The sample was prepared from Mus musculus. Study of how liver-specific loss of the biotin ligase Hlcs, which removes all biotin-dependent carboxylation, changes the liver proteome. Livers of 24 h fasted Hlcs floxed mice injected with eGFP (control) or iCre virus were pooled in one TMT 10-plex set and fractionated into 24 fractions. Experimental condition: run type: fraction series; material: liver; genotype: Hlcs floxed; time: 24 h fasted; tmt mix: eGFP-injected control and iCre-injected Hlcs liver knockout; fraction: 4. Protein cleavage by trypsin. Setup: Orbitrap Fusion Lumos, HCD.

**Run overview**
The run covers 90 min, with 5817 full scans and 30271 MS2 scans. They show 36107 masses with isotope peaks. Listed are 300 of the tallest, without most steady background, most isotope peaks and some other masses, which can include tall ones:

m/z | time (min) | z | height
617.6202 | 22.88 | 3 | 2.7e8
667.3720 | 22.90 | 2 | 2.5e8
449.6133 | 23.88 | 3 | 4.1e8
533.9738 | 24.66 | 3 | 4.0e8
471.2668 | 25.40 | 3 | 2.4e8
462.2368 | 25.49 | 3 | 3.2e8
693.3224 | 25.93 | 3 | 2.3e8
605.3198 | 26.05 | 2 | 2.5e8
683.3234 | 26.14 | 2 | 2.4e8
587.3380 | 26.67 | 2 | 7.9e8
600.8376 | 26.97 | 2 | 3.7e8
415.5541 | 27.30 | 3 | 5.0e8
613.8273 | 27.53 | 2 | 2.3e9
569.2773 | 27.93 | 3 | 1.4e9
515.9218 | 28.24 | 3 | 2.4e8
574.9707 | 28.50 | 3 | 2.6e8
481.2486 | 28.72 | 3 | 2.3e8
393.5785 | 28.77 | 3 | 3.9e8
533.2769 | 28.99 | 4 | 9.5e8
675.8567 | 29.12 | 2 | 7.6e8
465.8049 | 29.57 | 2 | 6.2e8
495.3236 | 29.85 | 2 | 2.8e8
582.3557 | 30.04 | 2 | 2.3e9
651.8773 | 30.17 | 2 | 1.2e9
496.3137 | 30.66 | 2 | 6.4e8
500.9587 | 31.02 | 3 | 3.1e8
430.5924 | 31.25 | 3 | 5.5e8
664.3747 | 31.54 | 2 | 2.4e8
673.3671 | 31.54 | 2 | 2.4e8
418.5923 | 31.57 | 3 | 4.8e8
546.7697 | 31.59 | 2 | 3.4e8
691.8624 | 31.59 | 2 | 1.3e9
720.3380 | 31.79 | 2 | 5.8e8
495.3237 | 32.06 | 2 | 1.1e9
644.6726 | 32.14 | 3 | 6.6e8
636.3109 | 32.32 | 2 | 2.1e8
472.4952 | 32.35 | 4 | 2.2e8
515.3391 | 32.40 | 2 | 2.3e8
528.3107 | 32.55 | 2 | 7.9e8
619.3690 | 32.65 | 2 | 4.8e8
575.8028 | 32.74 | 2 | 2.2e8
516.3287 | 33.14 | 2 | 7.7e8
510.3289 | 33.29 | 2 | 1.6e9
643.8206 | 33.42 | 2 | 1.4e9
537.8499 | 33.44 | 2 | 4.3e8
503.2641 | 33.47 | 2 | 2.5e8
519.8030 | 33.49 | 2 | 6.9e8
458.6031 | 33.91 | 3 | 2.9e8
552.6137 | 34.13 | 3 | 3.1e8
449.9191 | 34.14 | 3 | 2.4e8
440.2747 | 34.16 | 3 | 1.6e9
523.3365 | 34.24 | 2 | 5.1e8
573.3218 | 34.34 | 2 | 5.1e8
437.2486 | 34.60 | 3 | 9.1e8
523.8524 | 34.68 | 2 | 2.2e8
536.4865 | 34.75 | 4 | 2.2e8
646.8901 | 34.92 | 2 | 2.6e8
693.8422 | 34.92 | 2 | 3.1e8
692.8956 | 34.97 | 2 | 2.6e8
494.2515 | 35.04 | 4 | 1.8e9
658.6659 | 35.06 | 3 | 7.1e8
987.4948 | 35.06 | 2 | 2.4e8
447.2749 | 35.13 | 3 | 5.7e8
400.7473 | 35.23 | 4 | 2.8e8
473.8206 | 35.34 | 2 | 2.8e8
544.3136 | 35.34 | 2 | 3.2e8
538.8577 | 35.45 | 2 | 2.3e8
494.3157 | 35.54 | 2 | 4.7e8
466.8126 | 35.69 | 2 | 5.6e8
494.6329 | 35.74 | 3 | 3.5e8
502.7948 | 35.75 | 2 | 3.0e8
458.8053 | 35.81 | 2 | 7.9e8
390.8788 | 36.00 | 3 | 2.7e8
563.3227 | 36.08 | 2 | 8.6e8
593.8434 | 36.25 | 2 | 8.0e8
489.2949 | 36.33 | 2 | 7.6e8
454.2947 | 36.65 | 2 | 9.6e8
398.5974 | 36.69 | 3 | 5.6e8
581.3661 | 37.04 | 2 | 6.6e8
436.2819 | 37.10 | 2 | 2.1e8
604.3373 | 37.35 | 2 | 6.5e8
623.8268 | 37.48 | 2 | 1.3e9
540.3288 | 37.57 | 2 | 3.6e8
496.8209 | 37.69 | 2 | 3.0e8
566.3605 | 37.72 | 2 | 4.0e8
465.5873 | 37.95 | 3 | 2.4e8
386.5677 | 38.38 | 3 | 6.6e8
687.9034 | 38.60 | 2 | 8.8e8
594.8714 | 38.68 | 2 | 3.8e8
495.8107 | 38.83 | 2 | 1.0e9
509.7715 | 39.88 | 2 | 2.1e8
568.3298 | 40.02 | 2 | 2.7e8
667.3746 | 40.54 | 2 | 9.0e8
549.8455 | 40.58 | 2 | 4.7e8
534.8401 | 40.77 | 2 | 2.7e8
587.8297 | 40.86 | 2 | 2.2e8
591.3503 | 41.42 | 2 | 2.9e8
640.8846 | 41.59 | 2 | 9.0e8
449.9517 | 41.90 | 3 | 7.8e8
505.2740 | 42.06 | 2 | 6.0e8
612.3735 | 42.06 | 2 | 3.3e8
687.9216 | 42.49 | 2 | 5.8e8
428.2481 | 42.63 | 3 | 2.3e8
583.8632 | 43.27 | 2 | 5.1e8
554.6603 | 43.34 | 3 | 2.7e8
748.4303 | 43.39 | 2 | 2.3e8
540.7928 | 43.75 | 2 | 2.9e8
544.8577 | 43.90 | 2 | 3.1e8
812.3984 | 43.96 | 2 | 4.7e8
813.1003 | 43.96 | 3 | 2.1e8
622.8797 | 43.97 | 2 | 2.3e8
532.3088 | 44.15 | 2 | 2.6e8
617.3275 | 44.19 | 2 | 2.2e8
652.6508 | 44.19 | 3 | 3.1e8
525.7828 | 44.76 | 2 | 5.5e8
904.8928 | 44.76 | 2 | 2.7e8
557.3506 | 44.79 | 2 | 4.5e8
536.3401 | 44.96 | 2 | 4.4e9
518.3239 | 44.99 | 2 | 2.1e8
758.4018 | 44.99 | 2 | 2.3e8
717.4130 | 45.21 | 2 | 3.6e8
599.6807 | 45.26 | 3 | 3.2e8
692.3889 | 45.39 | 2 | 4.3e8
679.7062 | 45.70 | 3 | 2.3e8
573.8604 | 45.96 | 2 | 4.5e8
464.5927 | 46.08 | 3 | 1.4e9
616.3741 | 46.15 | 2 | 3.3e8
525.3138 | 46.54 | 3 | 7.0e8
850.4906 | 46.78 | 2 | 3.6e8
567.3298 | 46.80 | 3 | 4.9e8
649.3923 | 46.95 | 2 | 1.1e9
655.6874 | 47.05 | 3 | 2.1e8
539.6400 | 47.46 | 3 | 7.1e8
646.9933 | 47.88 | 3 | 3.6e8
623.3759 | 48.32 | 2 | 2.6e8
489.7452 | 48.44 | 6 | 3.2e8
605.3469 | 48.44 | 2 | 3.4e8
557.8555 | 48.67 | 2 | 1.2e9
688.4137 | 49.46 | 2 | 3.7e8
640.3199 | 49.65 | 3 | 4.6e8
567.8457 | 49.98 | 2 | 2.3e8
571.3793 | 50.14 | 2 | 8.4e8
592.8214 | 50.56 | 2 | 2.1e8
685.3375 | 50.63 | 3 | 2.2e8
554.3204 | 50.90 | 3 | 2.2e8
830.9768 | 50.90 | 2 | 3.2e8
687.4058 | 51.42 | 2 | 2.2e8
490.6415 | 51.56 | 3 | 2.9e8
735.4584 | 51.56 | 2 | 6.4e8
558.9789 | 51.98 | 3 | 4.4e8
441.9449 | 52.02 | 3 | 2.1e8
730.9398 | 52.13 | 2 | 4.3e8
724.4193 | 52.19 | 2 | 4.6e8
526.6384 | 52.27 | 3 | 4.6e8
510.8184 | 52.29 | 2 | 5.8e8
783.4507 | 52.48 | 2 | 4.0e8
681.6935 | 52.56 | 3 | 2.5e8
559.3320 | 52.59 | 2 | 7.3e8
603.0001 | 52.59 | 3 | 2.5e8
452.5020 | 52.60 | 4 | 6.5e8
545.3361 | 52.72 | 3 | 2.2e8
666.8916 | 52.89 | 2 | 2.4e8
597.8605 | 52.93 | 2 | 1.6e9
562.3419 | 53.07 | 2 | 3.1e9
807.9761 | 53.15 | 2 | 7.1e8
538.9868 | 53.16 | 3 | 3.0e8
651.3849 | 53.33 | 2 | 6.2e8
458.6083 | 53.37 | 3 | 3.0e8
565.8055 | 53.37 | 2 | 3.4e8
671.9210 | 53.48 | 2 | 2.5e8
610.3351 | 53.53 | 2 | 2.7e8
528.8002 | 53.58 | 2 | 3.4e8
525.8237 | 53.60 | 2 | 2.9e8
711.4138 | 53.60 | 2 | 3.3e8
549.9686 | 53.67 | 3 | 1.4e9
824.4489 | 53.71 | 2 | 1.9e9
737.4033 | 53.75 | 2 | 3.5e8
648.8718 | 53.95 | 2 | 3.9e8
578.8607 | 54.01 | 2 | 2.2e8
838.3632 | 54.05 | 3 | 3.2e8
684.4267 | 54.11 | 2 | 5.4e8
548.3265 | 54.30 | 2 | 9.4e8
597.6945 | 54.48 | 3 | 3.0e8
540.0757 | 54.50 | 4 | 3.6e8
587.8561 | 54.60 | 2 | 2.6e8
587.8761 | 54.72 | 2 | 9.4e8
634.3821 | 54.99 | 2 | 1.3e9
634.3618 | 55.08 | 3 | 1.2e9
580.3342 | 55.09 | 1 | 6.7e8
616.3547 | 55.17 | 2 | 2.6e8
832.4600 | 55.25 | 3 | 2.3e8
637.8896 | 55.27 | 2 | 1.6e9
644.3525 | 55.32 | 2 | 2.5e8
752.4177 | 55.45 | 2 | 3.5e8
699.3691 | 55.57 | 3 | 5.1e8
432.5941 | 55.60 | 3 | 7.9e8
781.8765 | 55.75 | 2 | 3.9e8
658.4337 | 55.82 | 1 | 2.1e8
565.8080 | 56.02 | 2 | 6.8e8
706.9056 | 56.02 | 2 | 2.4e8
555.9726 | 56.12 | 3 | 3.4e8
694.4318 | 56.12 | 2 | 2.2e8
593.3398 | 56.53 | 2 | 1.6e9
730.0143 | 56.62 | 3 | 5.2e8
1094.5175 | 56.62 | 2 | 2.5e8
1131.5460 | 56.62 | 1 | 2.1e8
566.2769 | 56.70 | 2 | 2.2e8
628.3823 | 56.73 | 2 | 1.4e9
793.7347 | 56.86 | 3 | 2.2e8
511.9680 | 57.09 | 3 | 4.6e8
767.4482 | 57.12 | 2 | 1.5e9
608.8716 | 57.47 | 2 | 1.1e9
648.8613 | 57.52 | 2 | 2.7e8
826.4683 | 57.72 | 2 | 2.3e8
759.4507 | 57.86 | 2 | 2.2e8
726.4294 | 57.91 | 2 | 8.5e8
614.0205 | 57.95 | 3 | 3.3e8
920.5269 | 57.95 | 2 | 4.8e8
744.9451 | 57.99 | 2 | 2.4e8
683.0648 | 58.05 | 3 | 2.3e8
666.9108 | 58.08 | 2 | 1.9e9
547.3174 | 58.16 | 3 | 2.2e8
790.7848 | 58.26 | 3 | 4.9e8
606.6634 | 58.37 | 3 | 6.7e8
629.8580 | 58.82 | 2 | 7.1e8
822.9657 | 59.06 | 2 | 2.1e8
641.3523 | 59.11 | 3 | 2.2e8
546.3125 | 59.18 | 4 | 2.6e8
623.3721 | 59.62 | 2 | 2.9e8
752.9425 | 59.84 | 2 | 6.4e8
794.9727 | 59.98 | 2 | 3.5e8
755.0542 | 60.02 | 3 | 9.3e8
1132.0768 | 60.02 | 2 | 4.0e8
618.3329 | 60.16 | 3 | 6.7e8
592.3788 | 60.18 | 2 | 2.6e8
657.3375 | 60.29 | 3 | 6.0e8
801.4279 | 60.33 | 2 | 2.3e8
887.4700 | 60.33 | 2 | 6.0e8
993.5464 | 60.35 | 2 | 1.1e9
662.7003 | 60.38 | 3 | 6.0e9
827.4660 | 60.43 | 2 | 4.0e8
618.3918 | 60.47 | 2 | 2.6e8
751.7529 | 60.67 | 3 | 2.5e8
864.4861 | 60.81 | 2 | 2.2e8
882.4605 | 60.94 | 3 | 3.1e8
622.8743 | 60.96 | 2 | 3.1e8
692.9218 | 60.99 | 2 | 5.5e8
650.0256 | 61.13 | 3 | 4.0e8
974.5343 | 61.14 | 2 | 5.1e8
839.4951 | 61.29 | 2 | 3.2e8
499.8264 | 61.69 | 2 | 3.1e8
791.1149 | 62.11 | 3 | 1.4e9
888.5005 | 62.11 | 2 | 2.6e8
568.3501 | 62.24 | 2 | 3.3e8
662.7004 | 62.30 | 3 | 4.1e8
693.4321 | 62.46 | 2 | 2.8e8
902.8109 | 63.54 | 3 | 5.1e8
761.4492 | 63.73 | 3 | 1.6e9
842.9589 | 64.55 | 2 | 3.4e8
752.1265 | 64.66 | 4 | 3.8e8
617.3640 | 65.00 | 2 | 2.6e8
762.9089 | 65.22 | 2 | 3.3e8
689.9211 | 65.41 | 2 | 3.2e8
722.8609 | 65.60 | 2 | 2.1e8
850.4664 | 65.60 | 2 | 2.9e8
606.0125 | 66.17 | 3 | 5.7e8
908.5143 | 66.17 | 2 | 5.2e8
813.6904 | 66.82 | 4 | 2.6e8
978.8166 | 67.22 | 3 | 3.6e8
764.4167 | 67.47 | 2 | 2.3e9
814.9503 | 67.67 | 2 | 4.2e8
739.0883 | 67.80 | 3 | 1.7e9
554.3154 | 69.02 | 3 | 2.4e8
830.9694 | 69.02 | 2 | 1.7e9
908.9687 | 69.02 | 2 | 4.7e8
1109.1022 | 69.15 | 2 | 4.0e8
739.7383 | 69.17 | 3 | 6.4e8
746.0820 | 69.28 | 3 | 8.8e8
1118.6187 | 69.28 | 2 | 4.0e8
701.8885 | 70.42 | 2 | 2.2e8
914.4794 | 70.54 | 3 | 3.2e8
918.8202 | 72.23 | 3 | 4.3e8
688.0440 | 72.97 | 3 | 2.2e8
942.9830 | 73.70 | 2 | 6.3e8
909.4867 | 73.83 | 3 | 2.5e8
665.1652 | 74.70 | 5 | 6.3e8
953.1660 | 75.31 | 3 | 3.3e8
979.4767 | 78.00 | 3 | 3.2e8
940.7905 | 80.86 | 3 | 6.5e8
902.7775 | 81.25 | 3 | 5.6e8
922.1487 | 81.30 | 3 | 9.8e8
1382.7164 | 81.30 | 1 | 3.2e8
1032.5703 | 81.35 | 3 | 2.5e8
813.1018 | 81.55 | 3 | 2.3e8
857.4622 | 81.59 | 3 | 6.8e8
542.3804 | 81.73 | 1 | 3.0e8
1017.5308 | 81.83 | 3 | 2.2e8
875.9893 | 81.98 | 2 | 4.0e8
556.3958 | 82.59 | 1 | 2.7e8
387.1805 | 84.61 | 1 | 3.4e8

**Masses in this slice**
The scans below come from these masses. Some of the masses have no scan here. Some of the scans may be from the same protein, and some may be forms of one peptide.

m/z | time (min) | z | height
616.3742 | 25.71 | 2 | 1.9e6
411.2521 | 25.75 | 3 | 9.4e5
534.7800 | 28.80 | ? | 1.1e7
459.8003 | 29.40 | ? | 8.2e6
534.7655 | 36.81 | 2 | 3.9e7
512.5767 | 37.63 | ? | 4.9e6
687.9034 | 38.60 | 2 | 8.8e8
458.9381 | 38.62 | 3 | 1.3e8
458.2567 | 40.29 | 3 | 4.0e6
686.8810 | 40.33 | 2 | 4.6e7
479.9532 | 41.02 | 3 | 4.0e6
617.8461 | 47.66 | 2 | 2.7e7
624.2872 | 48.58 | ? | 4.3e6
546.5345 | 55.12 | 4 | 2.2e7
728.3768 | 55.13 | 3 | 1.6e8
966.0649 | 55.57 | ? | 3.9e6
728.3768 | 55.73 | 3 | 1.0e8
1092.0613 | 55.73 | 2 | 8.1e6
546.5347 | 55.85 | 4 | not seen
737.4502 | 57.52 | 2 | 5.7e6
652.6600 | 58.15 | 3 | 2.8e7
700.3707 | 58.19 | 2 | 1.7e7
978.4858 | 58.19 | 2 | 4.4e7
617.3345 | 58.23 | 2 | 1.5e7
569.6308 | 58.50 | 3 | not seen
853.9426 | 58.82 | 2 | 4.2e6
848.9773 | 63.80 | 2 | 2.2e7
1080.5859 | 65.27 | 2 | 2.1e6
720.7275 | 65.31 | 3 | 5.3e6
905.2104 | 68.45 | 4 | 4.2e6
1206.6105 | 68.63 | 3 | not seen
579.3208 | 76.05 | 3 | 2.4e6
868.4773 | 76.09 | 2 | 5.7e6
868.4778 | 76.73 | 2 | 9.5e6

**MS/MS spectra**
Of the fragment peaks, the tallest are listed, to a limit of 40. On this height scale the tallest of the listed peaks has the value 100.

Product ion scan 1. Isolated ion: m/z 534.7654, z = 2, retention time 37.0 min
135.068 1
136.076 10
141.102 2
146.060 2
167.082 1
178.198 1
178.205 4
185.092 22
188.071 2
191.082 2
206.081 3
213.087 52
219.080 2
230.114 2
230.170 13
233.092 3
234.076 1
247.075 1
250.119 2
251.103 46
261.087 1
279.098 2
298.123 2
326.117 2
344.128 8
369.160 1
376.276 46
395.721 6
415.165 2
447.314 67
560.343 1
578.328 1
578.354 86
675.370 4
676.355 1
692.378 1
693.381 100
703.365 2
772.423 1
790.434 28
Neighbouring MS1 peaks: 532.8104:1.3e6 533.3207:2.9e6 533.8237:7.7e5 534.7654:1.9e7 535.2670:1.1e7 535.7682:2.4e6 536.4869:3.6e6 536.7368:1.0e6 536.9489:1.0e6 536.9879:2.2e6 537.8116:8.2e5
Best candidate: DYPDMAK(tmt) (0.99)
Peak assignments:
imm(Y): 136.076
internal-PD-CO: 185.092
internal-PD: 213.087
internal-DM-CO: 219.080
intact tag: 230.170
internal-DM: 247.075
a2: 251.103
b2-H2O: 261.087
b2: 279.098
internal-PDM: 344.128
y1: 376.276
y5²⁺: 395.721
internal-PDMA: 415.165
y2: 447.314
y3-H2O: 560.343
y3: 578.354
y4-H2O: 675.370
y4-NH3: 676.355
y4: 693.381
y5-H2O: 772.423
y5: 790.434

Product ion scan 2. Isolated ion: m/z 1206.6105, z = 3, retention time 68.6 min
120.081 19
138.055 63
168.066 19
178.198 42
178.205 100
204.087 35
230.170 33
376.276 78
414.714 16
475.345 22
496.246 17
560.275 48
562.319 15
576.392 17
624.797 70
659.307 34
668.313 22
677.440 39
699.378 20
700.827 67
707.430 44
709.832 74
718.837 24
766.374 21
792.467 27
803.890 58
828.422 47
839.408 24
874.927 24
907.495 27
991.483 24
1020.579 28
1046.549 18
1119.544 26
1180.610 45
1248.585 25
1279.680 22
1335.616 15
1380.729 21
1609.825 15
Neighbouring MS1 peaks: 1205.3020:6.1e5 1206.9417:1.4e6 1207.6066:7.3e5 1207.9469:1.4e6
Best candidate: (tmt)-GQFHEYQESTIGAAFLTQTVC(cam)LDDTTVK(tmt) (0.99)
Peak assignments:
imm(F): 120.081
intact tag: 230.170
y1: 376.276
b5²⁺: 414.714
y2: 475.345
b6²⁺: 496.246
b7²⁺: 560.275
b3: 562.319
y3: 576.392
b8²⁺: 624.797
b9-H2O²⁺: 659.307
b9²⁺: 668.313
y4: 677.440
b4: 699.378
b10-H2O²⁺: 709.832
b10²⁺: 718.837
b11-H2O²⁺: 766.374
y5: 792.467
b12²⁺: 803.890
b5: 828.422
b13²⁺: 839.408
b14²⁺: 874.927
y6: 907.495
b6: 991.483
y7: 1020.579
b7: 1119.544
y8: 1180.610
b8: 1248.585
y9: 1279.680
b9: 1335.616
y10: 1380.729
y12: 1609.825

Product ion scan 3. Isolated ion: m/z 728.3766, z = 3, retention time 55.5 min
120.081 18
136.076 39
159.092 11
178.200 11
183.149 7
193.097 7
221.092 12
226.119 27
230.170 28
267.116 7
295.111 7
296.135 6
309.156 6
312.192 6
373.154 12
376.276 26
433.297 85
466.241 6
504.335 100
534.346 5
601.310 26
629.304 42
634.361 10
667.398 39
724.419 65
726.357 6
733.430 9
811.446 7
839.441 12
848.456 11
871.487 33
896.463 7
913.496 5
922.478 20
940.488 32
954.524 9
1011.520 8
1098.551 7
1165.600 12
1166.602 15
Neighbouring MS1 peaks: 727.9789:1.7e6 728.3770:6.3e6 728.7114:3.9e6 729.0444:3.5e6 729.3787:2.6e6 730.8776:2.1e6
Best candidate: YGLSAHPITPQM(ox)FGYAGK(tmt) (0.99)
Peak assignments:
imm(F): 120.081
imm(Y): 136.076
a2: 193.097
b2: 221.092
internal-PQ: 226.119
intact tag: 230.170
internal-M(ox)F-CO: 267.116
internal-M(ox)F: 295.111
internal-SAH: 296.135
internal-PIT: 312.192
internal-PQM(ox): 373.154
y1: 376.276
y2: 433.297
y3: 504.335
a6: 601.310
b6: 629.304
y4: 667.398
y5: 724.419
b7: 726.357
a8: 811.446
b8: 839.441
y6: 871.487
b9-H2O: 922.478
b9: 940.488
y7-CH4SO: 954.524
b11: 1165.600
b11 isotope: 1166.602

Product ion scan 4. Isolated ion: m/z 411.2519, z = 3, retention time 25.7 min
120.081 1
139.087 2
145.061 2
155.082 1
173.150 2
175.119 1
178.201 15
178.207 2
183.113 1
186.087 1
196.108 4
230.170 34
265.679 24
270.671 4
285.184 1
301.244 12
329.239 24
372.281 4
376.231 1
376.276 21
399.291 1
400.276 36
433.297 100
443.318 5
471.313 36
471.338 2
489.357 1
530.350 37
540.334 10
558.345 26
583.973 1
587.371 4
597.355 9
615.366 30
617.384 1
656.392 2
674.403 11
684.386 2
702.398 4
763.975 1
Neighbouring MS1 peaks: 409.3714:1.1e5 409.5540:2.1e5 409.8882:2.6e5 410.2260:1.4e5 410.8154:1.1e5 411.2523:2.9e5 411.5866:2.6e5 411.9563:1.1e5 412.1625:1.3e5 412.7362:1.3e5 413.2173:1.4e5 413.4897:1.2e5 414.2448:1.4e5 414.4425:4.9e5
Best candidate: (tmt)-VAASGSPGK(tmt) (0.99)
Peak assignments:
internal-SG: 145.061
internal-PG: 155.082
intact tag: 230.170
y3²⁺: 265.679
a1: 301.244
b1: 329.239
a2: 372.281
y1: 376.276
b2: 400.276
y2: 433.297
a3: 443.318
b3: 471.313
y3: 530.350
b4-H2O: 540.334
b4: 558.345
a5: 587.371
b5-H2O: 597.355
b5: 615.366
y4: 617.384
y5-H2O: 656.392
y5: 674.403
b6-H2O: 684.386
b6: 702.398

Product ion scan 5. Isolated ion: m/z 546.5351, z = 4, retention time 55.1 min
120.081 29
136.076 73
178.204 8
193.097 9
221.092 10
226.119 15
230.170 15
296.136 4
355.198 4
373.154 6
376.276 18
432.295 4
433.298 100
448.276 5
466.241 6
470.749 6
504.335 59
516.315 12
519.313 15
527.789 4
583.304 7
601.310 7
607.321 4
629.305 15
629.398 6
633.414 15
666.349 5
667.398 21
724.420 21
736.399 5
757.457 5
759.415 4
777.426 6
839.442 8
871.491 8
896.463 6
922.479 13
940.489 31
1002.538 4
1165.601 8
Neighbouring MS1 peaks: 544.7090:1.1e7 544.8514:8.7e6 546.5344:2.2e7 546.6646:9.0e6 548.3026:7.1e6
Same neutral mass as scan 3, in a different charge state and at about the same time. Recurring here: scan 3's b9, b11, y1, y2, y3, y4, y5 and y6.
Best candidate: YGLSAHPITPQM(ox)FGYAGK(tmt) (0.99)
Peak assignments:
imm(F): 120.081
imm(Y): 136.076
a2: 193.097
b2: 221.092
internal-PQ: 226.119
intact tag: 230.170
internal-SAH: 296.136
internal-PQM(ox): 373.154
y1: 376.276
y2: 433.298
b9²⁺: 470.749
y3: 504.335
b11²⁺: 583.304
a6: 601.310
b6: 629.305
y4: 667.398
y5: 724.420
b8: 839.442
y6: 871.491
b9-H2O: 922.479
b9: 940.489
b11: 1165.601

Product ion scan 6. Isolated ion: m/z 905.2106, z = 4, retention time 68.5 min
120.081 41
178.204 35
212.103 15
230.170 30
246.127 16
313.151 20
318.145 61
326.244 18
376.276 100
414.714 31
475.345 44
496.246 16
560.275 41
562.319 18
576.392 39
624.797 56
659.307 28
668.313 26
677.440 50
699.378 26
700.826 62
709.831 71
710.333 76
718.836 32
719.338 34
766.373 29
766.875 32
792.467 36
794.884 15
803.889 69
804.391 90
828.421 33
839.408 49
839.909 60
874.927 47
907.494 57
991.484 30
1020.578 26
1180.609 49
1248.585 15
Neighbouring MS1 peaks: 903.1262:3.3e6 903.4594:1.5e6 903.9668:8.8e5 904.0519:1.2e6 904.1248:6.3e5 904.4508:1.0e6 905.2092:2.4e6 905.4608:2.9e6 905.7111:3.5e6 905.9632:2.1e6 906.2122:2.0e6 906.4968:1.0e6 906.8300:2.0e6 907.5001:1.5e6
Same neutral mass as scan 2, in a different charge state and at about the same time. Shared peaks include scan 2's y1, y2, y3, y4, y5, y6, y7 and y8.
Best candidate: (tmt)-GQFHEYQESTIGAAFLTQTVC(cam)LDDTTVK(tmt) (0.99)
Peak assignments:
imm(F): 120.081
intact tag: 230.170
y1: 376.276
b5²⁺: 414.714
y2: 475.345
b6²⁺: 496.246
b7²⁺: 560.275
b3: 562.319
y3: 576.392
b8²⁺: 624.797
b9-H2O²⁺: 659.307
b9²⁺: 668.313
y4: 677.440
b4: 699.378
b10-H2O²⁺: 709.831
b10-H2O²⁺ isotope: 710.333
b10²⁺: 718.836
b10²⁺ isotope: 719.338
b11-H2O²⁺: 766.373
b11-H2O²⁺ isotope: 766.875
y5: 792.467
b12-H2O²⁺: 794.884
b12²⁺: 803.889
b12²⁺ isotope: 804.391
b5: 828.421
b13²⁺: 839.408
b13²⁺ isotope: 839.909
b14²⁺: 874.927
y6: 907.494
b6: 991.484
y7: 1020.578
y8: 1180.609
b8: 1248.585

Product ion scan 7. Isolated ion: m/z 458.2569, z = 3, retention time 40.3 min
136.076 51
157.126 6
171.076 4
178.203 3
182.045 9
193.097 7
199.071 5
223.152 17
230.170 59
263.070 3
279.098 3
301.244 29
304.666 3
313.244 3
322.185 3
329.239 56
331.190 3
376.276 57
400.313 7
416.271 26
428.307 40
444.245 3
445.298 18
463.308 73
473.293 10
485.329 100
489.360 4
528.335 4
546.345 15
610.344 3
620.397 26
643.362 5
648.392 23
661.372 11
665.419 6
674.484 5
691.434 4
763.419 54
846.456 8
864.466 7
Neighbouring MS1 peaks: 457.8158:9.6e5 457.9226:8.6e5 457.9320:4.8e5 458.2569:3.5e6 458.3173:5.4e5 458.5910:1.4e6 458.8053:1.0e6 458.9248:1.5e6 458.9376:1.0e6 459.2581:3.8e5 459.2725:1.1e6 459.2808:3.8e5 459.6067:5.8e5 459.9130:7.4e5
Best candidate: (tmt)-VVGYDM(ox)SK(tmt) (0.99)
Peak assignments:
imm(Y): 136.076
y2-H2O²⁺: 223.152
intact tag: 230.170
internal-DM(ox): 263.070
internal-YD: 279.098
a1: 301.244
b1: 329.239
y1: 376.276
a2: 400.313
b2: 428.307
y2-H2O: 445.298
y2: 463.308
b3: 485.329
y3-CH4SO: 546.345
y3: 610.344
a4: 620.397
b4: 648.392
y4-CH4SO: 661.372
b5: 763.419
b6-CH4SO: 846.456

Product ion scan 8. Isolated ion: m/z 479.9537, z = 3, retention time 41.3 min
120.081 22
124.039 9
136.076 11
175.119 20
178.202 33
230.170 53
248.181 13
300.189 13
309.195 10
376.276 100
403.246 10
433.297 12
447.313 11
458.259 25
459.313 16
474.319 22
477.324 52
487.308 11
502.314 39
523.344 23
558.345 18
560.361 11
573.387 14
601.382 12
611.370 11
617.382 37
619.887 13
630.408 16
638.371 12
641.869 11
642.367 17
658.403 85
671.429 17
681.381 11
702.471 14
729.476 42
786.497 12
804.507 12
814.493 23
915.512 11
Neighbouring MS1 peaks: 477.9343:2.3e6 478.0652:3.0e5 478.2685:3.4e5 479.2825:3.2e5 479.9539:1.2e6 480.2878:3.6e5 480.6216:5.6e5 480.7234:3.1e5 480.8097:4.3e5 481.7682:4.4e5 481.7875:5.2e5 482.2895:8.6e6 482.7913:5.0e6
Best candidate: RVFVVGVGM(ox)TK(tmt) (0.99)
Peak assignments:
b2-NH3²⁺: 120.081
intact tag: 230.170
y1: 376.276
b3: 403.246
y2-H2O: 459.313
a4: 474.319
y2: 477.324
b4: 502.314
y3-CH4SO: 560.361
a5: 573.387
b5: 601.382
y4-CH4SO: 617.382
a6: 630.408
b6: 658.403
y4: 681.381
a8: 786.497
b8: 814.493

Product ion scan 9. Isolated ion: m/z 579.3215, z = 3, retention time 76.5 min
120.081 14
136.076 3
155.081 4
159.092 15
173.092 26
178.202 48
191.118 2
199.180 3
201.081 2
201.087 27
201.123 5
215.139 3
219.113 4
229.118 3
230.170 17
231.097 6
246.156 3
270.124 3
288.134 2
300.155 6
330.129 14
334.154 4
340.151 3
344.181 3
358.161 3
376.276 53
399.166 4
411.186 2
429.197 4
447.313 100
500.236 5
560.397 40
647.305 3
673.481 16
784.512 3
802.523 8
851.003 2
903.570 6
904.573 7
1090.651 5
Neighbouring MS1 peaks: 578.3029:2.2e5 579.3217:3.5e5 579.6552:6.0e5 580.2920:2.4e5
Best candidate: AEEVAFWTELLAK(tmt) (0.99)
Peak assignments:
imm(F): 120.081
imm(W): 159.092
a2: 173.092
internal-AF-CO: 191.118
b2: 201.087
internal-EV-CO: 201.123
internal-AF: 219.113
internal-EV: 229.118
intact tag: 230.170
internal-TE: 231.097
internal-WT-H2O: 270.124
internal-WT: 288.134
internal-EVA: 300.155
b3: 330.129
internal-FW: 334.154
internal-EEV-H2O: 340.151
internal-TEL: 344.181
internal-EEV: 358.161
y1: 376.276
b4-H2O: 411.186
b4: 429.197
y2: 447.313
b5: 500.236
y3: 560.397
b6: 647.305
y4: 673.481
y5-H2O: 784.512
y5: 802.523
y6: 903.570
y6 isotope: 904.573

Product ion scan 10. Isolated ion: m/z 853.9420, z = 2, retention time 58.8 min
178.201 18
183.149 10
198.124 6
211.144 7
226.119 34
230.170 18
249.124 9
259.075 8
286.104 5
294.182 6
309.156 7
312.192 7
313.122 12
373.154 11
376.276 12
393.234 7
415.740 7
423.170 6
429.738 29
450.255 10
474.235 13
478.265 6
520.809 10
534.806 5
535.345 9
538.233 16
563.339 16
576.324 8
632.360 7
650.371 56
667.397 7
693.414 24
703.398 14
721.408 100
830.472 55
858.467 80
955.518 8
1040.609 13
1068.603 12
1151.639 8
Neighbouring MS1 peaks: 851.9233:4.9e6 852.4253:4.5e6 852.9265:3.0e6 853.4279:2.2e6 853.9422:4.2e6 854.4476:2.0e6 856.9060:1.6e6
Best candidate: (tmt)-YGLSAHPITPQM(ox)F (0.99)
Peak assignments:
internal-PI-CO: 183.149
internal-PQ-CO: 198.124
internal-PI: 211.144
internal-PQ: 226.119
intact tag: 230.170
y2-CH4SO: 249.124
internal-PIT-H2O: 294.182
internal-PIT: 312.192
y2: 313.122
internal-PQM(ox): 373.154
b1: 393.234
y3-H2O: 423.170
b6²⁺: 429.738
b2: 450.255
y4-CH4SO: 474.235
b7²⁺: 478.265
b8²⁺: 534.806
a3: 535.345
y4: 538.233
b3: 563.339
b9-H2O²⁺: 576.324
b4-H2O: 632.360
b4: 650.371
a5: 693.414
b5-H2O: 703.398
b5: 721.408
a6: 830.472
b6: 858.467
b7: 955.518
a8: 1040.609
b8: 1068.603
b9-H2O: 1151.639

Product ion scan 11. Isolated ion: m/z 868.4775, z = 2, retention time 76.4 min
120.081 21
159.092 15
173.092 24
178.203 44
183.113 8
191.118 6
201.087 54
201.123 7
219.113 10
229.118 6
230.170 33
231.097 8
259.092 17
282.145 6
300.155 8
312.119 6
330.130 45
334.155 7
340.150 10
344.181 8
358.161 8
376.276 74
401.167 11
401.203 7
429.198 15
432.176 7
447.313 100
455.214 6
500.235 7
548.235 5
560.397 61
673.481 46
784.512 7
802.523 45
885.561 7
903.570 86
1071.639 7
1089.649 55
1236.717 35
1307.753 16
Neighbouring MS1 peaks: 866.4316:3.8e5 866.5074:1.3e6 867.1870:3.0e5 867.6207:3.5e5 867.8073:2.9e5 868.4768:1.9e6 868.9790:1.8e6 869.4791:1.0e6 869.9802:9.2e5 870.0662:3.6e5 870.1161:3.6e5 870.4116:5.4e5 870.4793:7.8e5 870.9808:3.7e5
Same neutral mass as scan 9, in a different charge state and at about the same time. The peaks in common include that scan's b4, b5, y1, y2, y3, y4, y5 and y6.
Best candidate: AEEVAFWTELLAK(tmt) (0.99)
Peak assignments:
imm(F): 120.081
imm(W): 159.092
a2: 173.092
internal-AF-CO: 191.118
b2: 201.087
internal-EV-CO: 201.123
internal-AF: 219.113
internal-EV: 229.118
intact tag: 230.170
internal-TE: 231.097
internal-EE: 259.092
internal-EVA-H2O: 282.145
internal-EVA: 300.155
b3-H2O: 312.119
b3: 330.130
internal-FW: 334.155
internal-EEV-H2O: 340.150
internal-TEL: 344.181
internal-EEV: 358.161
y1: 376.276
a4: 401.203
b4: 429.198
y2: 447.313
b5: 500.235
y3: 560.397
y4: 673.481
y5-H2O: 784.512
y5: 802.523
y6-H2O: 885.561
y6: 903.570
y7-H2O: 1071.639
y7: 1089.649
y8: 1236.717
y9: 1307.753

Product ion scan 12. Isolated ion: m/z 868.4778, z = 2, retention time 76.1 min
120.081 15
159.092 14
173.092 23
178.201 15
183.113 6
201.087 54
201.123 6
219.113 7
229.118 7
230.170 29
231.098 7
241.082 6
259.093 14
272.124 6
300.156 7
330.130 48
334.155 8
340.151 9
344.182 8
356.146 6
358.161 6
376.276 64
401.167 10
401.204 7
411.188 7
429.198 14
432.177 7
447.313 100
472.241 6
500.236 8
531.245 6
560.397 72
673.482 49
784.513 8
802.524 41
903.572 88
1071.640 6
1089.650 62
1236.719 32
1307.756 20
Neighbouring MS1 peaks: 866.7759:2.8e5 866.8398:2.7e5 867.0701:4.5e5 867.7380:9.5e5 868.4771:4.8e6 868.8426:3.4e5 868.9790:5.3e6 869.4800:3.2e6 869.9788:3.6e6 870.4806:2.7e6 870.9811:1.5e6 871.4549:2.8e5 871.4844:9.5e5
Same precursor as scan 11 and at about the same time. Shared peaks include that scan's y2, y3, y4, y5, y6, y7, y8 and y9.
Best candidate: AEEVAFWTELLAK(tmt) (0.99)
Peak assignments:
imm(F): 120.081
imm(W): 159.092
a2: 173.092
b2: 201.087
internal-EV-CO: 201.123
internal-AF: 219.113
internal-EV: 229.118
intact tag: 230.170
internal-TE: 231.098
internal-EE-H2O: 241.082
internal-EE: 259.093
internal-EVA: 300.156
b3: 330.130
internal-FW: 334.155
internal-EEV-H2O: 340.151
internal-TEL: 344.182
internal-EEV: 358.161
y1: 376.276
a4: 401.204
b4-H2O: 411.188
b4: 429.198
y2: 447.313
a5: 472.241
b5: 500.236
y3: 560.397
y4: 673.482
y5-H2O: 784.513
y5: 802.524
y6: 903.572
y7-H2O: 1071.640
y7: 1089.650
y8: 1236.719
y9: 1307.756

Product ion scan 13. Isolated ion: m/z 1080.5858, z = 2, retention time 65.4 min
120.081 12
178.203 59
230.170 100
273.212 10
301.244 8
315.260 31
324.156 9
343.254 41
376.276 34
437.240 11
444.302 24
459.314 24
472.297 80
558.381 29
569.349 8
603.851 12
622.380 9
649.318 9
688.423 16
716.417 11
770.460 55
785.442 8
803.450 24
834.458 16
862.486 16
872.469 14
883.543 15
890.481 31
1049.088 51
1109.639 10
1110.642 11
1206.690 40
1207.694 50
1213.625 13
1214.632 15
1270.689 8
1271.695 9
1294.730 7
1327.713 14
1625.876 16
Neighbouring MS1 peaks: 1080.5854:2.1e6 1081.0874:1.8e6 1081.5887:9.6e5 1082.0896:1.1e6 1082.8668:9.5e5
Best candidate: (tmt)-IEPFSSPPELPDVM(ox)K(tmt) (0.99)
Peak assignments:
imm(F): 120.081
intact tag: 230.170
a1: 315.260
internal-PPE: 324.156
b1: 343.254
y1: 376.276
internal-PPEL: 437.240
a2: 444.302
y2-CH4SO: 459.314
b2: 472.297
y3-CH4SO: 558.381
b3: 569.349
y3: 622.380
internal-PPELPD: 649.318
a4: 688.423
b4: 716.417
y5-CH4SO: 770.460
b5-H2O: 785.442
b5: 803.450
y5: 834.458
a6: 862.486
b6-H2O: 872.469
y6-CH4SO: 883.543
b6: 890.481
y8-CH4SO: 1109.639
y8-CH4SO isotope: 1110.642
y9-CH4SO: 1206.690
y9-CH4SO isotope: 1207.694
b9: 1213.625
b9 isotope: 1214.632
y9: 1270.689
y9 isotope: 1271.695

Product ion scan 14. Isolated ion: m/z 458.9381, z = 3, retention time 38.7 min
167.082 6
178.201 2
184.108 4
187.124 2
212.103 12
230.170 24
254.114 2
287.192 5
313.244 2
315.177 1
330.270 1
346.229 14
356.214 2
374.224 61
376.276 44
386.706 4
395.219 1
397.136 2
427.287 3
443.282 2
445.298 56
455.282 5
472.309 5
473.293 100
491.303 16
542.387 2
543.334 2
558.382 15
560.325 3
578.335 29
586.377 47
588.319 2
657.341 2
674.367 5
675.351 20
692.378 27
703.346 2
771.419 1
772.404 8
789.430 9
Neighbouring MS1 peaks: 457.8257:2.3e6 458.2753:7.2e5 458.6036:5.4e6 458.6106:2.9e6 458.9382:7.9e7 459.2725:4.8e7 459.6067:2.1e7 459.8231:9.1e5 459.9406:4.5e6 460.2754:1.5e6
Best candidate: (tmt)-GSVLPNSDK(tmt) (0.99)
Peak assignments:
internal-PN-CO: 184.108
internal-PN: 212.103
intact tag: 230.170
b1: 287.192
a2: 346.229
b2-H2O: 356.214
b2: 374.224
y1: 376.276
y5-NH3²⁺: 386.706
y5²⁺: 395.219
a3: 445.298
b3-H2O: 455.282
b3: 473.293
y2: 491.303
a4: 558.382
y3-H2O: 560.325
y3: 578.335
b4: 586.377
y4-H2O: 674.367
y4-NH3: 675.351
y4: 692.378
y5-H2O: 771.419
y5-NH3: 772.404
y5: 789.430

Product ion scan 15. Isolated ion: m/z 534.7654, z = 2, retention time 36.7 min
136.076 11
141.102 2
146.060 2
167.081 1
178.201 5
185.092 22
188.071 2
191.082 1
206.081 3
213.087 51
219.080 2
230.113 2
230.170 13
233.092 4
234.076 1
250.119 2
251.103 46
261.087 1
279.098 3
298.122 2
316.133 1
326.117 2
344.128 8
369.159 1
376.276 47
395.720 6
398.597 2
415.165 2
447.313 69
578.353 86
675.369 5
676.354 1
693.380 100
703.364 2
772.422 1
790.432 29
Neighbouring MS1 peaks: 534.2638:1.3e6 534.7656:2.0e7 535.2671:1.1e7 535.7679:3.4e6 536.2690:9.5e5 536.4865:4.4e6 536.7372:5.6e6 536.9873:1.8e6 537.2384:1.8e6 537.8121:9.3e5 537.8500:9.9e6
The same precursor as scan 1 and at about the same time. The peaks in common include scan 1's b2, y1, y2, y3, y4, y5 and y5²⁺.
Best candidate: DYPDMAK(tmt) (0.99)
Peak assignments:
imm(Y): 136.076
internal-PD-CO: 185.092
internal-PD: 213.087
intact tag: 230.170
a2: 251.103
b2-H2O: 261.087
b2: 279.098
internal-PDM: 344.128
y1: 376.276
y5²⁺: 395.720
internal-PDMA: 415.165
y2: 447.313
y3: 578.353
y4-H2O: 675.369
y4-NH3: 676.354
y4: 693.380
y5-H2O: 772.422
y5: 790.432

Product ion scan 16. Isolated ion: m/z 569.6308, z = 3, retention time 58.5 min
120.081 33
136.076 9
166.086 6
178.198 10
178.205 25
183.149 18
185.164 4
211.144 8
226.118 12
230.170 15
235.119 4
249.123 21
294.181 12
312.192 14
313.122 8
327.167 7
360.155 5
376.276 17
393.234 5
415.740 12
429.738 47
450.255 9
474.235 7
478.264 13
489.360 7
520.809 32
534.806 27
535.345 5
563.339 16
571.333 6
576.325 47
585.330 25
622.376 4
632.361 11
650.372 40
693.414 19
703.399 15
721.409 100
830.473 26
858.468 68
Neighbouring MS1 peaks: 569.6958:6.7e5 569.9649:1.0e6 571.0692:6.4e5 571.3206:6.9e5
The same neutral mass as scan 10, at another charge and at about the same time. The peaks in common include scan 10's b3, b4, b5, b6, b6²⁺, b7²⁺, b8²⁺ and y2.
Best candidate: (tmt)-YGLSAHPITPQM(ox)F (0.99)
Peak assignments:
imm(F): 120.081
imm(Y): 136.076
y1: 166.086
internal-PI-CO: 183.149
internal-PI: 211.144
internal-PQ: 226.118
intact tag: 230.170
internal-HP: 235.119
y2-CH4SO: 249.123
internal-PIT-H2O: 294.181
internal-PIT: 312.192
y2: 313.122
internal-TPQ: 327.167
b1: 393.234
b6²⁺: 429.738
b2: 450.255
y4-CH4SO: 474.235
b7²⁺: 478.264
b8²⁺: 534.806
a3: 535.345
b3: 563.339
b9-H2O²⁺: 576.325
b9²⁺: 585.330
a4: 622.376
b4-H2O: 632.361
b4: 650.372
a5: 693.414
b5-H2O: 703.399
b5: 721.409
a6: 830.473
b6: 858.468

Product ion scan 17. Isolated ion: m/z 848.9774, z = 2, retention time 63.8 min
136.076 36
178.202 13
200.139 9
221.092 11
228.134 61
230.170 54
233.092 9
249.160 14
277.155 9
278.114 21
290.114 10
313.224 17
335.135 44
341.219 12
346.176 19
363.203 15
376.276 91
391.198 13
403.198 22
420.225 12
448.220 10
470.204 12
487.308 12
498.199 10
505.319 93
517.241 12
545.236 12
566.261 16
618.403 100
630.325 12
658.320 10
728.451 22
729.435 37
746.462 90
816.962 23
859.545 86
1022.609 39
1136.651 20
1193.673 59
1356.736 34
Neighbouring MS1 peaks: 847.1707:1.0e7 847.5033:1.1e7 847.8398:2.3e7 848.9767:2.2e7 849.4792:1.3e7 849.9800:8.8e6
Best candidate: GGLIYGNYLQLEK(tmt) (0.99)
Peak assignments:
imm(Y): 136.076
a3: 200.139
internal-YG: 221.092
b3: 228.134
intact tag: 230.170
internal-IY-CO: 249.160
internal-IY: 277.155
internal-NY: 278.114
a4: 313.224
internal-YGN: 335.135
b4: 341.219
y1: 376.276
internal-NYL: 391.198
internal-IYGN: 448.220
y2-H2O: 487.308
internal-YGNY: 498.199
y2: 505.319
y3: 618.403
b7-NH3: 658.320
y4-H2O: 728.451
y4-NH3: 729.435
y4: 746.462
y5: 859.545
y6: 1022.609
y7: 1136.651
y8: 1193.673
y9: 1356.736

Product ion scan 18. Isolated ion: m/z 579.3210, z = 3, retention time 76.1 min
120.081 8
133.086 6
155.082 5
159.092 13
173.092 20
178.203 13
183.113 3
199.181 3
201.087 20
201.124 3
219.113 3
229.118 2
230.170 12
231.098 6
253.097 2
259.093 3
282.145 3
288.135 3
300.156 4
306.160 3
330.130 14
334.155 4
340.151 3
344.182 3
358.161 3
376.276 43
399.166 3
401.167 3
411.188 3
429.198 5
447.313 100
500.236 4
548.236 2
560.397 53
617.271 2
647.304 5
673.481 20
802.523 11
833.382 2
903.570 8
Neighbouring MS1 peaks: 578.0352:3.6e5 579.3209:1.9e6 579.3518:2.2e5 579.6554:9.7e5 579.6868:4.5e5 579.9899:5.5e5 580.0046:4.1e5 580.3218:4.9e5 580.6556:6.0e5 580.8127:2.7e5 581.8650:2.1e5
Same neutral mass as scan 12, in a different charge state and at about the same time. The peaks in common include scan 12's b4, b5, y1, y2, y3, y4, y5 and y6.
Best candidate: AEEVAFWTELLAK(tmt) (0.99)
Peak assignments:
imm(F): 120.081
imm(W): 159.092
a2: 173.092
b2: 201.087
internal-EV-CO: 201.124
internal-AF: 219.113
internal-EV: 229.118
intact tag: 230.170
internal-TE: 231.098
internal-EE: 259.093
internal-EVA-H2O: 282.145
internal-WT: 288.135
internal-EVA: 300.156
internal-FW-CO: 306.160
b3: 330.130
internal-FW: 334.155
internal-EEV-H2O: 340.151
internal-TEL: 344.182
internal-EEV: 358.161
y1: 376.276
b4-H2O: 411.188
b4: 429.198
y2: 447.313
b5: 500.236
y3: 560.397
b6: 647.304
y4: 673.481
y5: 802.523
b7: 833.382
y6: 903.570

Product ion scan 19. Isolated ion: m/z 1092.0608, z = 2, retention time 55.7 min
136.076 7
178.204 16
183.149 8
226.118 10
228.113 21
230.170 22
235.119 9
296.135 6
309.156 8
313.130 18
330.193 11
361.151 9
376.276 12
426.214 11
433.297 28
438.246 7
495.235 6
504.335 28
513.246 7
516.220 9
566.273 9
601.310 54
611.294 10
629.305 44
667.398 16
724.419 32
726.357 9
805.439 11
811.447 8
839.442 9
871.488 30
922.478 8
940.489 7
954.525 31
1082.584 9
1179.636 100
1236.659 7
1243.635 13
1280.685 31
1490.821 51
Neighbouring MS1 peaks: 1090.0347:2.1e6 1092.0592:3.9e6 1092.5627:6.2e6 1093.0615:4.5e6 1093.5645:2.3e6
Same neutral mass as scan 3, in a different charge state and at about the same time. Recurring here: scan 3's b8, b9, y1, y2, y3, y4, y5 and y6.
Best candidate: YGLSAHPITPQM(ox)FGYAGK(tmt) (0.95)
Peak assignments:
imm(Y): 136.076
intact tag: 230.170
internal-SAH: 296.135
y1: 376.276
y2: 433.297
y3: 504.335
a6: 601.310
b6-H2O: 611.294
b6: 629.305
y4: 667.398
y5: 724.419
b7: 726.357
a8: 811.447
b8: 839.442
y6: 871.488
b9-H2O: 922.478
b9: 940.489
y7-CH4SO: 954.525
y8-CH4SO: 1082.584
y9-CH4SO: 1179.636
y9: 1243.635
y10-CH4SO: 1280.685
y12-CH4SO: 1490.821

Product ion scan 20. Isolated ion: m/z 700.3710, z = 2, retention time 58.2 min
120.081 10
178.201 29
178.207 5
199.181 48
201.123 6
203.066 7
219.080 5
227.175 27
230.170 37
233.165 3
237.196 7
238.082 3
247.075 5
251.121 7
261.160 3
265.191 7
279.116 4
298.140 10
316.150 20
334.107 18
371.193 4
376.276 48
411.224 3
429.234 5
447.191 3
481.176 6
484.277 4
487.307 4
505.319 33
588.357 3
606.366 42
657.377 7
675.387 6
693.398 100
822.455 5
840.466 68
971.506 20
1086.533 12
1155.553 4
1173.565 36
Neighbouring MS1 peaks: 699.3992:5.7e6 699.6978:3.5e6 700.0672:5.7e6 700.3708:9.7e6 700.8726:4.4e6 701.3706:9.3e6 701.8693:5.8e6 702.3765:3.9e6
Best candidate: ILSDMFSTEK(tmt) (0.99)
Peak assignments:
imm(F): 120.081
a2: 199.181
internal-LS: 201.123
internal-SD: 203.066
internal-DM-CO: 219.080
b2: 227.175
intact tag: 230.170
internal-DM: 247.075
internal-MF-CO: 251.121
internal-MF: 279.116
internal-LSD-H2O: 298.140
internal-LSD: 316.150
internal-SDM: 334.107
y1: 376.276
b4-H2O: 411.224
b4: 429.234
internal-LSDM: 447.191
internal-SDMF: 481.176
y2-H2O: 487.307
y2: 505.319
y3-H2O: 588.357
y3: 606.366
y4-H2O: 675.387
y4: 693.398
y5-H2O: 822.455
y5: 840.466
y6: 971.506
y7: 1086.533
y8-H2O: 1155.553
y8: 1173.565

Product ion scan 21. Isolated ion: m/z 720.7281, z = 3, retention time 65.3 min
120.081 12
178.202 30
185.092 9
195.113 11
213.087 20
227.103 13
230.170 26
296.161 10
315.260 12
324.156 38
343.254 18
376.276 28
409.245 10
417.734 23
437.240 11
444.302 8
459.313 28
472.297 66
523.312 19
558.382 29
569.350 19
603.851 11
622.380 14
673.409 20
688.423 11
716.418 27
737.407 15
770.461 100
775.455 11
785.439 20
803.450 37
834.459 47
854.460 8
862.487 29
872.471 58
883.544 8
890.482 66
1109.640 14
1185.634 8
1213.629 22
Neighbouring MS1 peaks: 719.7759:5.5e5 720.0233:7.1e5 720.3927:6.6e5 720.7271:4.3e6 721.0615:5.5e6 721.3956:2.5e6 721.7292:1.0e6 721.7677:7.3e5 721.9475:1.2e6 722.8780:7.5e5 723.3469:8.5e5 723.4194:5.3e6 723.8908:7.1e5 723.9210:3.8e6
Same neutral mass as scan 13, at another charge and at about the same time. Recurring here: scan 13's b3, b4, b5, b6, b9, y1, y3 and y5.
Best candidate: (tmt)-IEPFSSPPELPDVM(ox)K(tmt) (0.99)
Peak assignments:
imm(F): 120.081
internal-SP: 185.092
internal-PP: 195.113
internal-PD: 213.087
internal-EP: 227.103
intact tag: 230.170
a1: 315.260
internal-PPE: 324.156
b1: 343.254
y1: 376.276
y5²⁺: 417.734
internal-PPEL: 437.240
a2: 444.302
y2-CH4SO: 459.313
b2: 472.297
y2: 523.312
y3-CH4SO: 558.382
b3: 569.350
y3: 622.380
y4-CH4SO: 673.409
a4: 688.423
b4: 716.418
y4: 737.407
y5-CH4SO: 770.461
a5: 775.455
b5-H2O: 785.439
b5: 803.450
y5: 834.459
a6: 862.487
b6-H2O: 872.471
y6-CH4SO: 883.544
b6: 890.482
y8-CH4SO: 1109.640
a9: 1185.634
b9: 1213.629

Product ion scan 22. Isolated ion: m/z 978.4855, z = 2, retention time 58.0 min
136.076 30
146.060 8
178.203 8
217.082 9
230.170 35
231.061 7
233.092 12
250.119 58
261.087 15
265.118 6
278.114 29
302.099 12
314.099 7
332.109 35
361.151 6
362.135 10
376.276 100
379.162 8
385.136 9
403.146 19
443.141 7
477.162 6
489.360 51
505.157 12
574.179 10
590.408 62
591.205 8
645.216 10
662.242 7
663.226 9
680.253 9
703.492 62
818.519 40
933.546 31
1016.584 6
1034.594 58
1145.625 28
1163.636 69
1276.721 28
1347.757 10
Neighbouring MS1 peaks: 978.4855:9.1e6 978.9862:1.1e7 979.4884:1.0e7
Best candidate: NYTDDAIETDDLTIK(tmt) (0.99)
Peak assignments:
imm(Y): 136.076
internal-TD: 217.082
intact tag: 230.170
internal-DD: 231.061
a2: 250.119
b2-NH3: 261.087
internal-YT: 265.118
b2: 278.114
internal-DDA: 302.099
internal-TDD-H2O: 314.099
internal-TDD: 332.109
b3-H2O: 361.151
b3-NH3: 362.135
y1: 376.276
b3: 379.162
internal-TDDA: 403.146
b4-NH3: 477.162
y2: 489.360
y3: 590.408
b5-H2O: 591.205
b6-H2O: 662.242
b6-NH3: 663.226
b6: 680.253
y4: 703.492
y5: 818.519
y6: 933.546
y7-H2O: 1016.584
y7: 1034.594
y8-H2O: 1145.625
y8: 1163.636
y9: 1276.721
y10: 1347.757

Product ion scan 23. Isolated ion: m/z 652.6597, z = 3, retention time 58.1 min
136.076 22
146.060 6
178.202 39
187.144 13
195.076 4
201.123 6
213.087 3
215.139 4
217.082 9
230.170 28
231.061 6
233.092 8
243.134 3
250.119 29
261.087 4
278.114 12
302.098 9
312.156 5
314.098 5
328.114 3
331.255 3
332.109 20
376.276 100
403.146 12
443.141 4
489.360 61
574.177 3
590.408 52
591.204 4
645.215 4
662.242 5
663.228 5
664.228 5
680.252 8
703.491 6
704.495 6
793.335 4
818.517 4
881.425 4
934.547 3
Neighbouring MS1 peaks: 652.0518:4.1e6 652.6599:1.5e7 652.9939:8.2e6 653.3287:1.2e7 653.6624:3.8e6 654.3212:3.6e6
The same neutral mass as scan 22, at another charge and at about the same time. Shared peaks include that scan's b2, b6, y1, y2, y3, y4 and y5.
Best candidate: NYTDDAIETDDLTIK(tmt) (0.99)
Peak assignments:
imm(Y): 136.076
internal-LT-CO: 187.144
internal-LT: 215.139
internal-TD: 217.082
intact tag: 230.170
internal-DD: 231.061
internal-IE: 243.134
a2: 250.119
b2-NH3: 261.087
b2: 278.114
internal-DDA: 302.098
internal-TDD-H2O: 314.098
internal-TDD: 332.109
y1: 376.276
internal-TDDA: 403.146
y2: 489.360
y3: 590.408
b5-H2O: 591.204
b6-H2O: 662.242
b6-NH3: 663.228
b6: 680.252
y4: 703.491
b7: 793.335
y5: 818.517

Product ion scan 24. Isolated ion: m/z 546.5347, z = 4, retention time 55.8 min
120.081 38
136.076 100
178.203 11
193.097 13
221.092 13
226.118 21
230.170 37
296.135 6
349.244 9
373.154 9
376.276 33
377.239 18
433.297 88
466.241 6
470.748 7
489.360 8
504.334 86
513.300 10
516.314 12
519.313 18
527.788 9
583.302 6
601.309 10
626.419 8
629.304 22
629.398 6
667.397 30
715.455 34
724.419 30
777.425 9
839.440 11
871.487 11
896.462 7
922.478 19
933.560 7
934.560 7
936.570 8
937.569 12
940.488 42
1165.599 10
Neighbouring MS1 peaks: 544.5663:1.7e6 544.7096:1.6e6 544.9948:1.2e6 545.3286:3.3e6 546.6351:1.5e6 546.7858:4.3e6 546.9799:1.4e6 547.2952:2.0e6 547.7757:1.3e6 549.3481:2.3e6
Same precursor as scan 5. Shared peaks include scan 5's b11, b11²⁺, y1, y2, y3, y4, y5 and y6.
Best candidate: YGLSAHPITPQM(ox)FGYAGK(tmt) (0.99)
Peak assignments:
imm(F): 120.081
imm(Y): 136.076
a2: 193.097
b2: 221.092
internal-PQ: 226.118
intact tag: 230.170
internal-SAH: 296.135
internal-PQM(ox): 373.154
y1: 376.276
y2: 433.297
b9²⁺: 470.748
y3: 504.334
b11²⁺: 583.302
a6: 601.309
b6: 629.304
y4: 667.397
y5: 724.419
b8: 839.440
y6: 871.487
b9-H2O: 922.478
b9: 940.488
b11: 1165.599

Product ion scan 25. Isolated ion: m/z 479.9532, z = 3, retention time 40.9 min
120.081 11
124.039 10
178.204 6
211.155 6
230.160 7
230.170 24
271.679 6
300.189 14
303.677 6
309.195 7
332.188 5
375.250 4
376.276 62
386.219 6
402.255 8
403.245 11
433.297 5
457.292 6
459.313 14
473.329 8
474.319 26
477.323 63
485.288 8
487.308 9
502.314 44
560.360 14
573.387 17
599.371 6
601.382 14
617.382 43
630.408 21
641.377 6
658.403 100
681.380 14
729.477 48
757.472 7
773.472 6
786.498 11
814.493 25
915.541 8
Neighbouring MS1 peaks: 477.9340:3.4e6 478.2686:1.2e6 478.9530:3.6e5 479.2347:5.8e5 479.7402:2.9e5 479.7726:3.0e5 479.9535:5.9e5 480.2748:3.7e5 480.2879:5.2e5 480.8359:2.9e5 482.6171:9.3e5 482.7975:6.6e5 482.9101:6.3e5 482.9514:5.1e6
Same precursor as scan 8 and at about the same time. Shared peaks include that scan's b3, b4, b5, b6, b8, y1, y2 and y4.
Best candidate: RVFVVGVGM(ox)TK(tmt) (0.99)
Peak assignments:
b2-NH3²⁺: 120.081
y2-H2O²⁺: 230.160
intact tag: 230.170
y3-H2O²⁺: 303.677
y4-H2O²⁺: 332.188
a3: 375.250
y1: 376.276
b3-NH3: 386.219
b3: 403.245
y2-H2O: 459.313
a4: 474.319
y2: 477.323
b4-NH3: 485.288
b4: 502.314
y3-CH4SO: 560.360
a5: 573.387
b5: 601.382
y4-CH4SO: 617.382
a6: 630.408
y10²⁺: 641.377
b6: 658.403
y4: 681.380
a7: 729.477
b7: 757.472
y6-CH4SO: 773.472
a8: 786.498
b8: 814.493

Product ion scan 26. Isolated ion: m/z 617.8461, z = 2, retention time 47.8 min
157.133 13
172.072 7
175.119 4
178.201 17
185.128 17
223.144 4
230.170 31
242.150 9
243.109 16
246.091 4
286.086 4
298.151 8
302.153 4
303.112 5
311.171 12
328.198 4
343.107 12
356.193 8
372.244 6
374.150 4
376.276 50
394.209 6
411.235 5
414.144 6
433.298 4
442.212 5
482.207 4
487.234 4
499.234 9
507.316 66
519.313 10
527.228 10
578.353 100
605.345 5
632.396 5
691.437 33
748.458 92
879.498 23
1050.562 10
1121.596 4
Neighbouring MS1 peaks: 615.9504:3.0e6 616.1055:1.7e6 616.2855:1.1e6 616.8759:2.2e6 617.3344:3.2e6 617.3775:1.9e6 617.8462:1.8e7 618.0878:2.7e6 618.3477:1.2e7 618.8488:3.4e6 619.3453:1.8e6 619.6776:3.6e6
Best candidate: IAGNMGLAMK(tmt) (0.99)
Peak assignments:
a2: 157.133
internal-GN: 172.072
b2: 185.128
intact tag: 230.170
b3: 242.150
internal-AGN: 243.109
internal-NM: 246.091
internal-MGL: 302.153
internal-GNM: 303.112
a4: 328.198
b4: 356.193
internal-AGNM: 374.150
y1: 376.276
b5: 487.234
y2: 507.316
b6-NH3: 527.228
y3: 578.353
y4: 691.437
y5: 748.458
y6: 879.498
y8: 1050.562
y9: 1121.596

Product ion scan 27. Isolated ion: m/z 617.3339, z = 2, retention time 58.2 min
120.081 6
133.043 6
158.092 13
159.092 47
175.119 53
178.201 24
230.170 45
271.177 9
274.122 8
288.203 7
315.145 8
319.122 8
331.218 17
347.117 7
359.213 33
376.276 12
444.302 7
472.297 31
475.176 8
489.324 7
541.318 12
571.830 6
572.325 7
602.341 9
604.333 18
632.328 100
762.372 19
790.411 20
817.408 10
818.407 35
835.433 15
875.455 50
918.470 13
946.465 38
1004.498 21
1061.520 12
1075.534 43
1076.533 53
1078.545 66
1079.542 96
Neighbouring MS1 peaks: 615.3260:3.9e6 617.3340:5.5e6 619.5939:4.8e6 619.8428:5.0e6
Best candidate: (tmt)-ELC(cam)WQLR (0.99)
Peak assignments:
imm(C(cam)): 133.043
y1-NH3: 158.092
imm(W): 159.092
y1: 175.119
intact tag: 230.170
y2-NH3: 271.177
internal-LC(cam): 274.122
y2: 288.203
internal-WQ: 315.145
internal-C(cam)W-CO: 319.122
a1: 331.218
internal-C(cam)W: 347.117
b1: 359.213
a2: 444.302
b2: 472.297
internal-C(cam)WQ: 475.176
y4: 602.341
a3: 604.333
b3: 632.328
y5: 762.372
a4: 790.411
b4: 818.407
y6: 875.455
a5: 918.470
b5: 946.465

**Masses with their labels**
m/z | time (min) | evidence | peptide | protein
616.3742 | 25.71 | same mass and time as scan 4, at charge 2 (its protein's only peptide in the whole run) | (tmt)-VAASGSPGK(tmt) | Zc3hav1 (rests on one peptide)
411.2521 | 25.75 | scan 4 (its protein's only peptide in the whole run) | (tmt)-VAASGSPGK(tmt) | Zc3hav1 (rests on one peptide)
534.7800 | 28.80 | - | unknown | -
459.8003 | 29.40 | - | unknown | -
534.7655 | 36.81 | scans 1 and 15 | DYPDMAK(tmt) | Scp2
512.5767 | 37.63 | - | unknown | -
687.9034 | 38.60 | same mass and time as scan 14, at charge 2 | (tmt)-GSVLPNSDK(tmt) | Scp2
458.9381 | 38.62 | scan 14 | (tmt)-GSVLPNSDK(tmt) | Scp2
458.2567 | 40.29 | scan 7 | (tmt)-VVGYDM(ox)SK(tmt) | Scp2
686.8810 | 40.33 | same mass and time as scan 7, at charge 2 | (tmt)-VVGYDM(ox)SK(tmt) | Scp2
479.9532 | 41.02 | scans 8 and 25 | RVFVVGVGM(ox)TK(tmt) | Scp2
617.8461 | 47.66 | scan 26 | IAGNMGLAMK(tmt) | Scp2
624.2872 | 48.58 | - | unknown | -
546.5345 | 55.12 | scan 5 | YGLSAHPITPQM(ox)FGYAGK(tmt) | Scp2
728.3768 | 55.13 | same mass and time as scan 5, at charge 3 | YGLSAHPITPQM(ox)FGYAGK(tmt) | Scp2
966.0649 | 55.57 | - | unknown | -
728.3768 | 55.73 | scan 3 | YGLSAHPITPQM(ox)FGYAGK(tmt) | Scp2
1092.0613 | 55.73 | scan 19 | YGLSAHPITPQM(ox)FGYAGK(tmt) | Scp2
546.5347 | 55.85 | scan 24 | YGLSAHPITPQM(ox)FGYAGK(tmt) | Scp2
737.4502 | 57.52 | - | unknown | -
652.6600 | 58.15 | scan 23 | NYTDDAIETDDLTIK(tmt) | Psma7
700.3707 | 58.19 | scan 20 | ILSDMFSTEK(tmt) | Ces1c
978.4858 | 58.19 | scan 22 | NYTDDAIETDDLTIK(tmt) | Psma7
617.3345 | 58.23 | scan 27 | (tmt)-ELC(cam)WQLR | Scp2
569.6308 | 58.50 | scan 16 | (tmt)-YGLSAHPITPQM(ox)F | Scp2
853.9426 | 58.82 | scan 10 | (tmt)-YGLSAHPITPQM(ox)F | Scp2
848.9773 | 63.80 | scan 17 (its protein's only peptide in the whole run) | GGLIYGNYLQLEK(tmt) | Tdo2 (rests on one peptide)
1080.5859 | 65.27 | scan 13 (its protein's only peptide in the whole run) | (tmt)-IEPFSSPPELPDVM(ox)K(tmt) | Elob (rests on one peptide)
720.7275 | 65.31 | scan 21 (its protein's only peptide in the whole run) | (tmt)-IEPFSSPPELPDVM(ox)K(tmt) | Elob (rests on one peptide)
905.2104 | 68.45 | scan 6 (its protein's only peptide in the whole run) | (tmt)-GQFHEYQESTIGAAFLTQTVC(cam)LDDTTVK(tmt) | Rab5c (rests on one peptide)
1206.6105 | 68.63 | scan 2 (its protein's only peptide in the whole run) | (tmt)-GQFHEYQESTIGAAFLTQTVC(cam)LDDTTVK(tmt) | Rab5c (rests on one peptide)
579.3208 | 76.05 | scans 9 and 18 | AEEVAFWTELLAK(tmt) | Ces1c
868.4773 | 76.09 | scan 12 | AEEVAFWTELLAK(tmt) | Ces1c
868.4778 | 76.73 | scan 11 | AEEVAFWTELLAK(tmt) | Ces1c

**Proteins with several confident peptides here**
- Scans 1, 3, 5, 7, 8, 10, 14, 15, 16, 19, 24, 25, 26 and 27: 8 peptides of Sterol carrier protein 2 (Scp2, P32020). These scans cover residues 13-23, 34-40, 151-168, 275-282, 367-373, 483-491 and 525-534 of its 547 residues.
- Scans 9, 11, 12, 18 and 20: 2 peptides of Carboxylesterase 1C (Ces1c, P23953). These scans cover residues 96-105 and 528-540 of its 554 residues.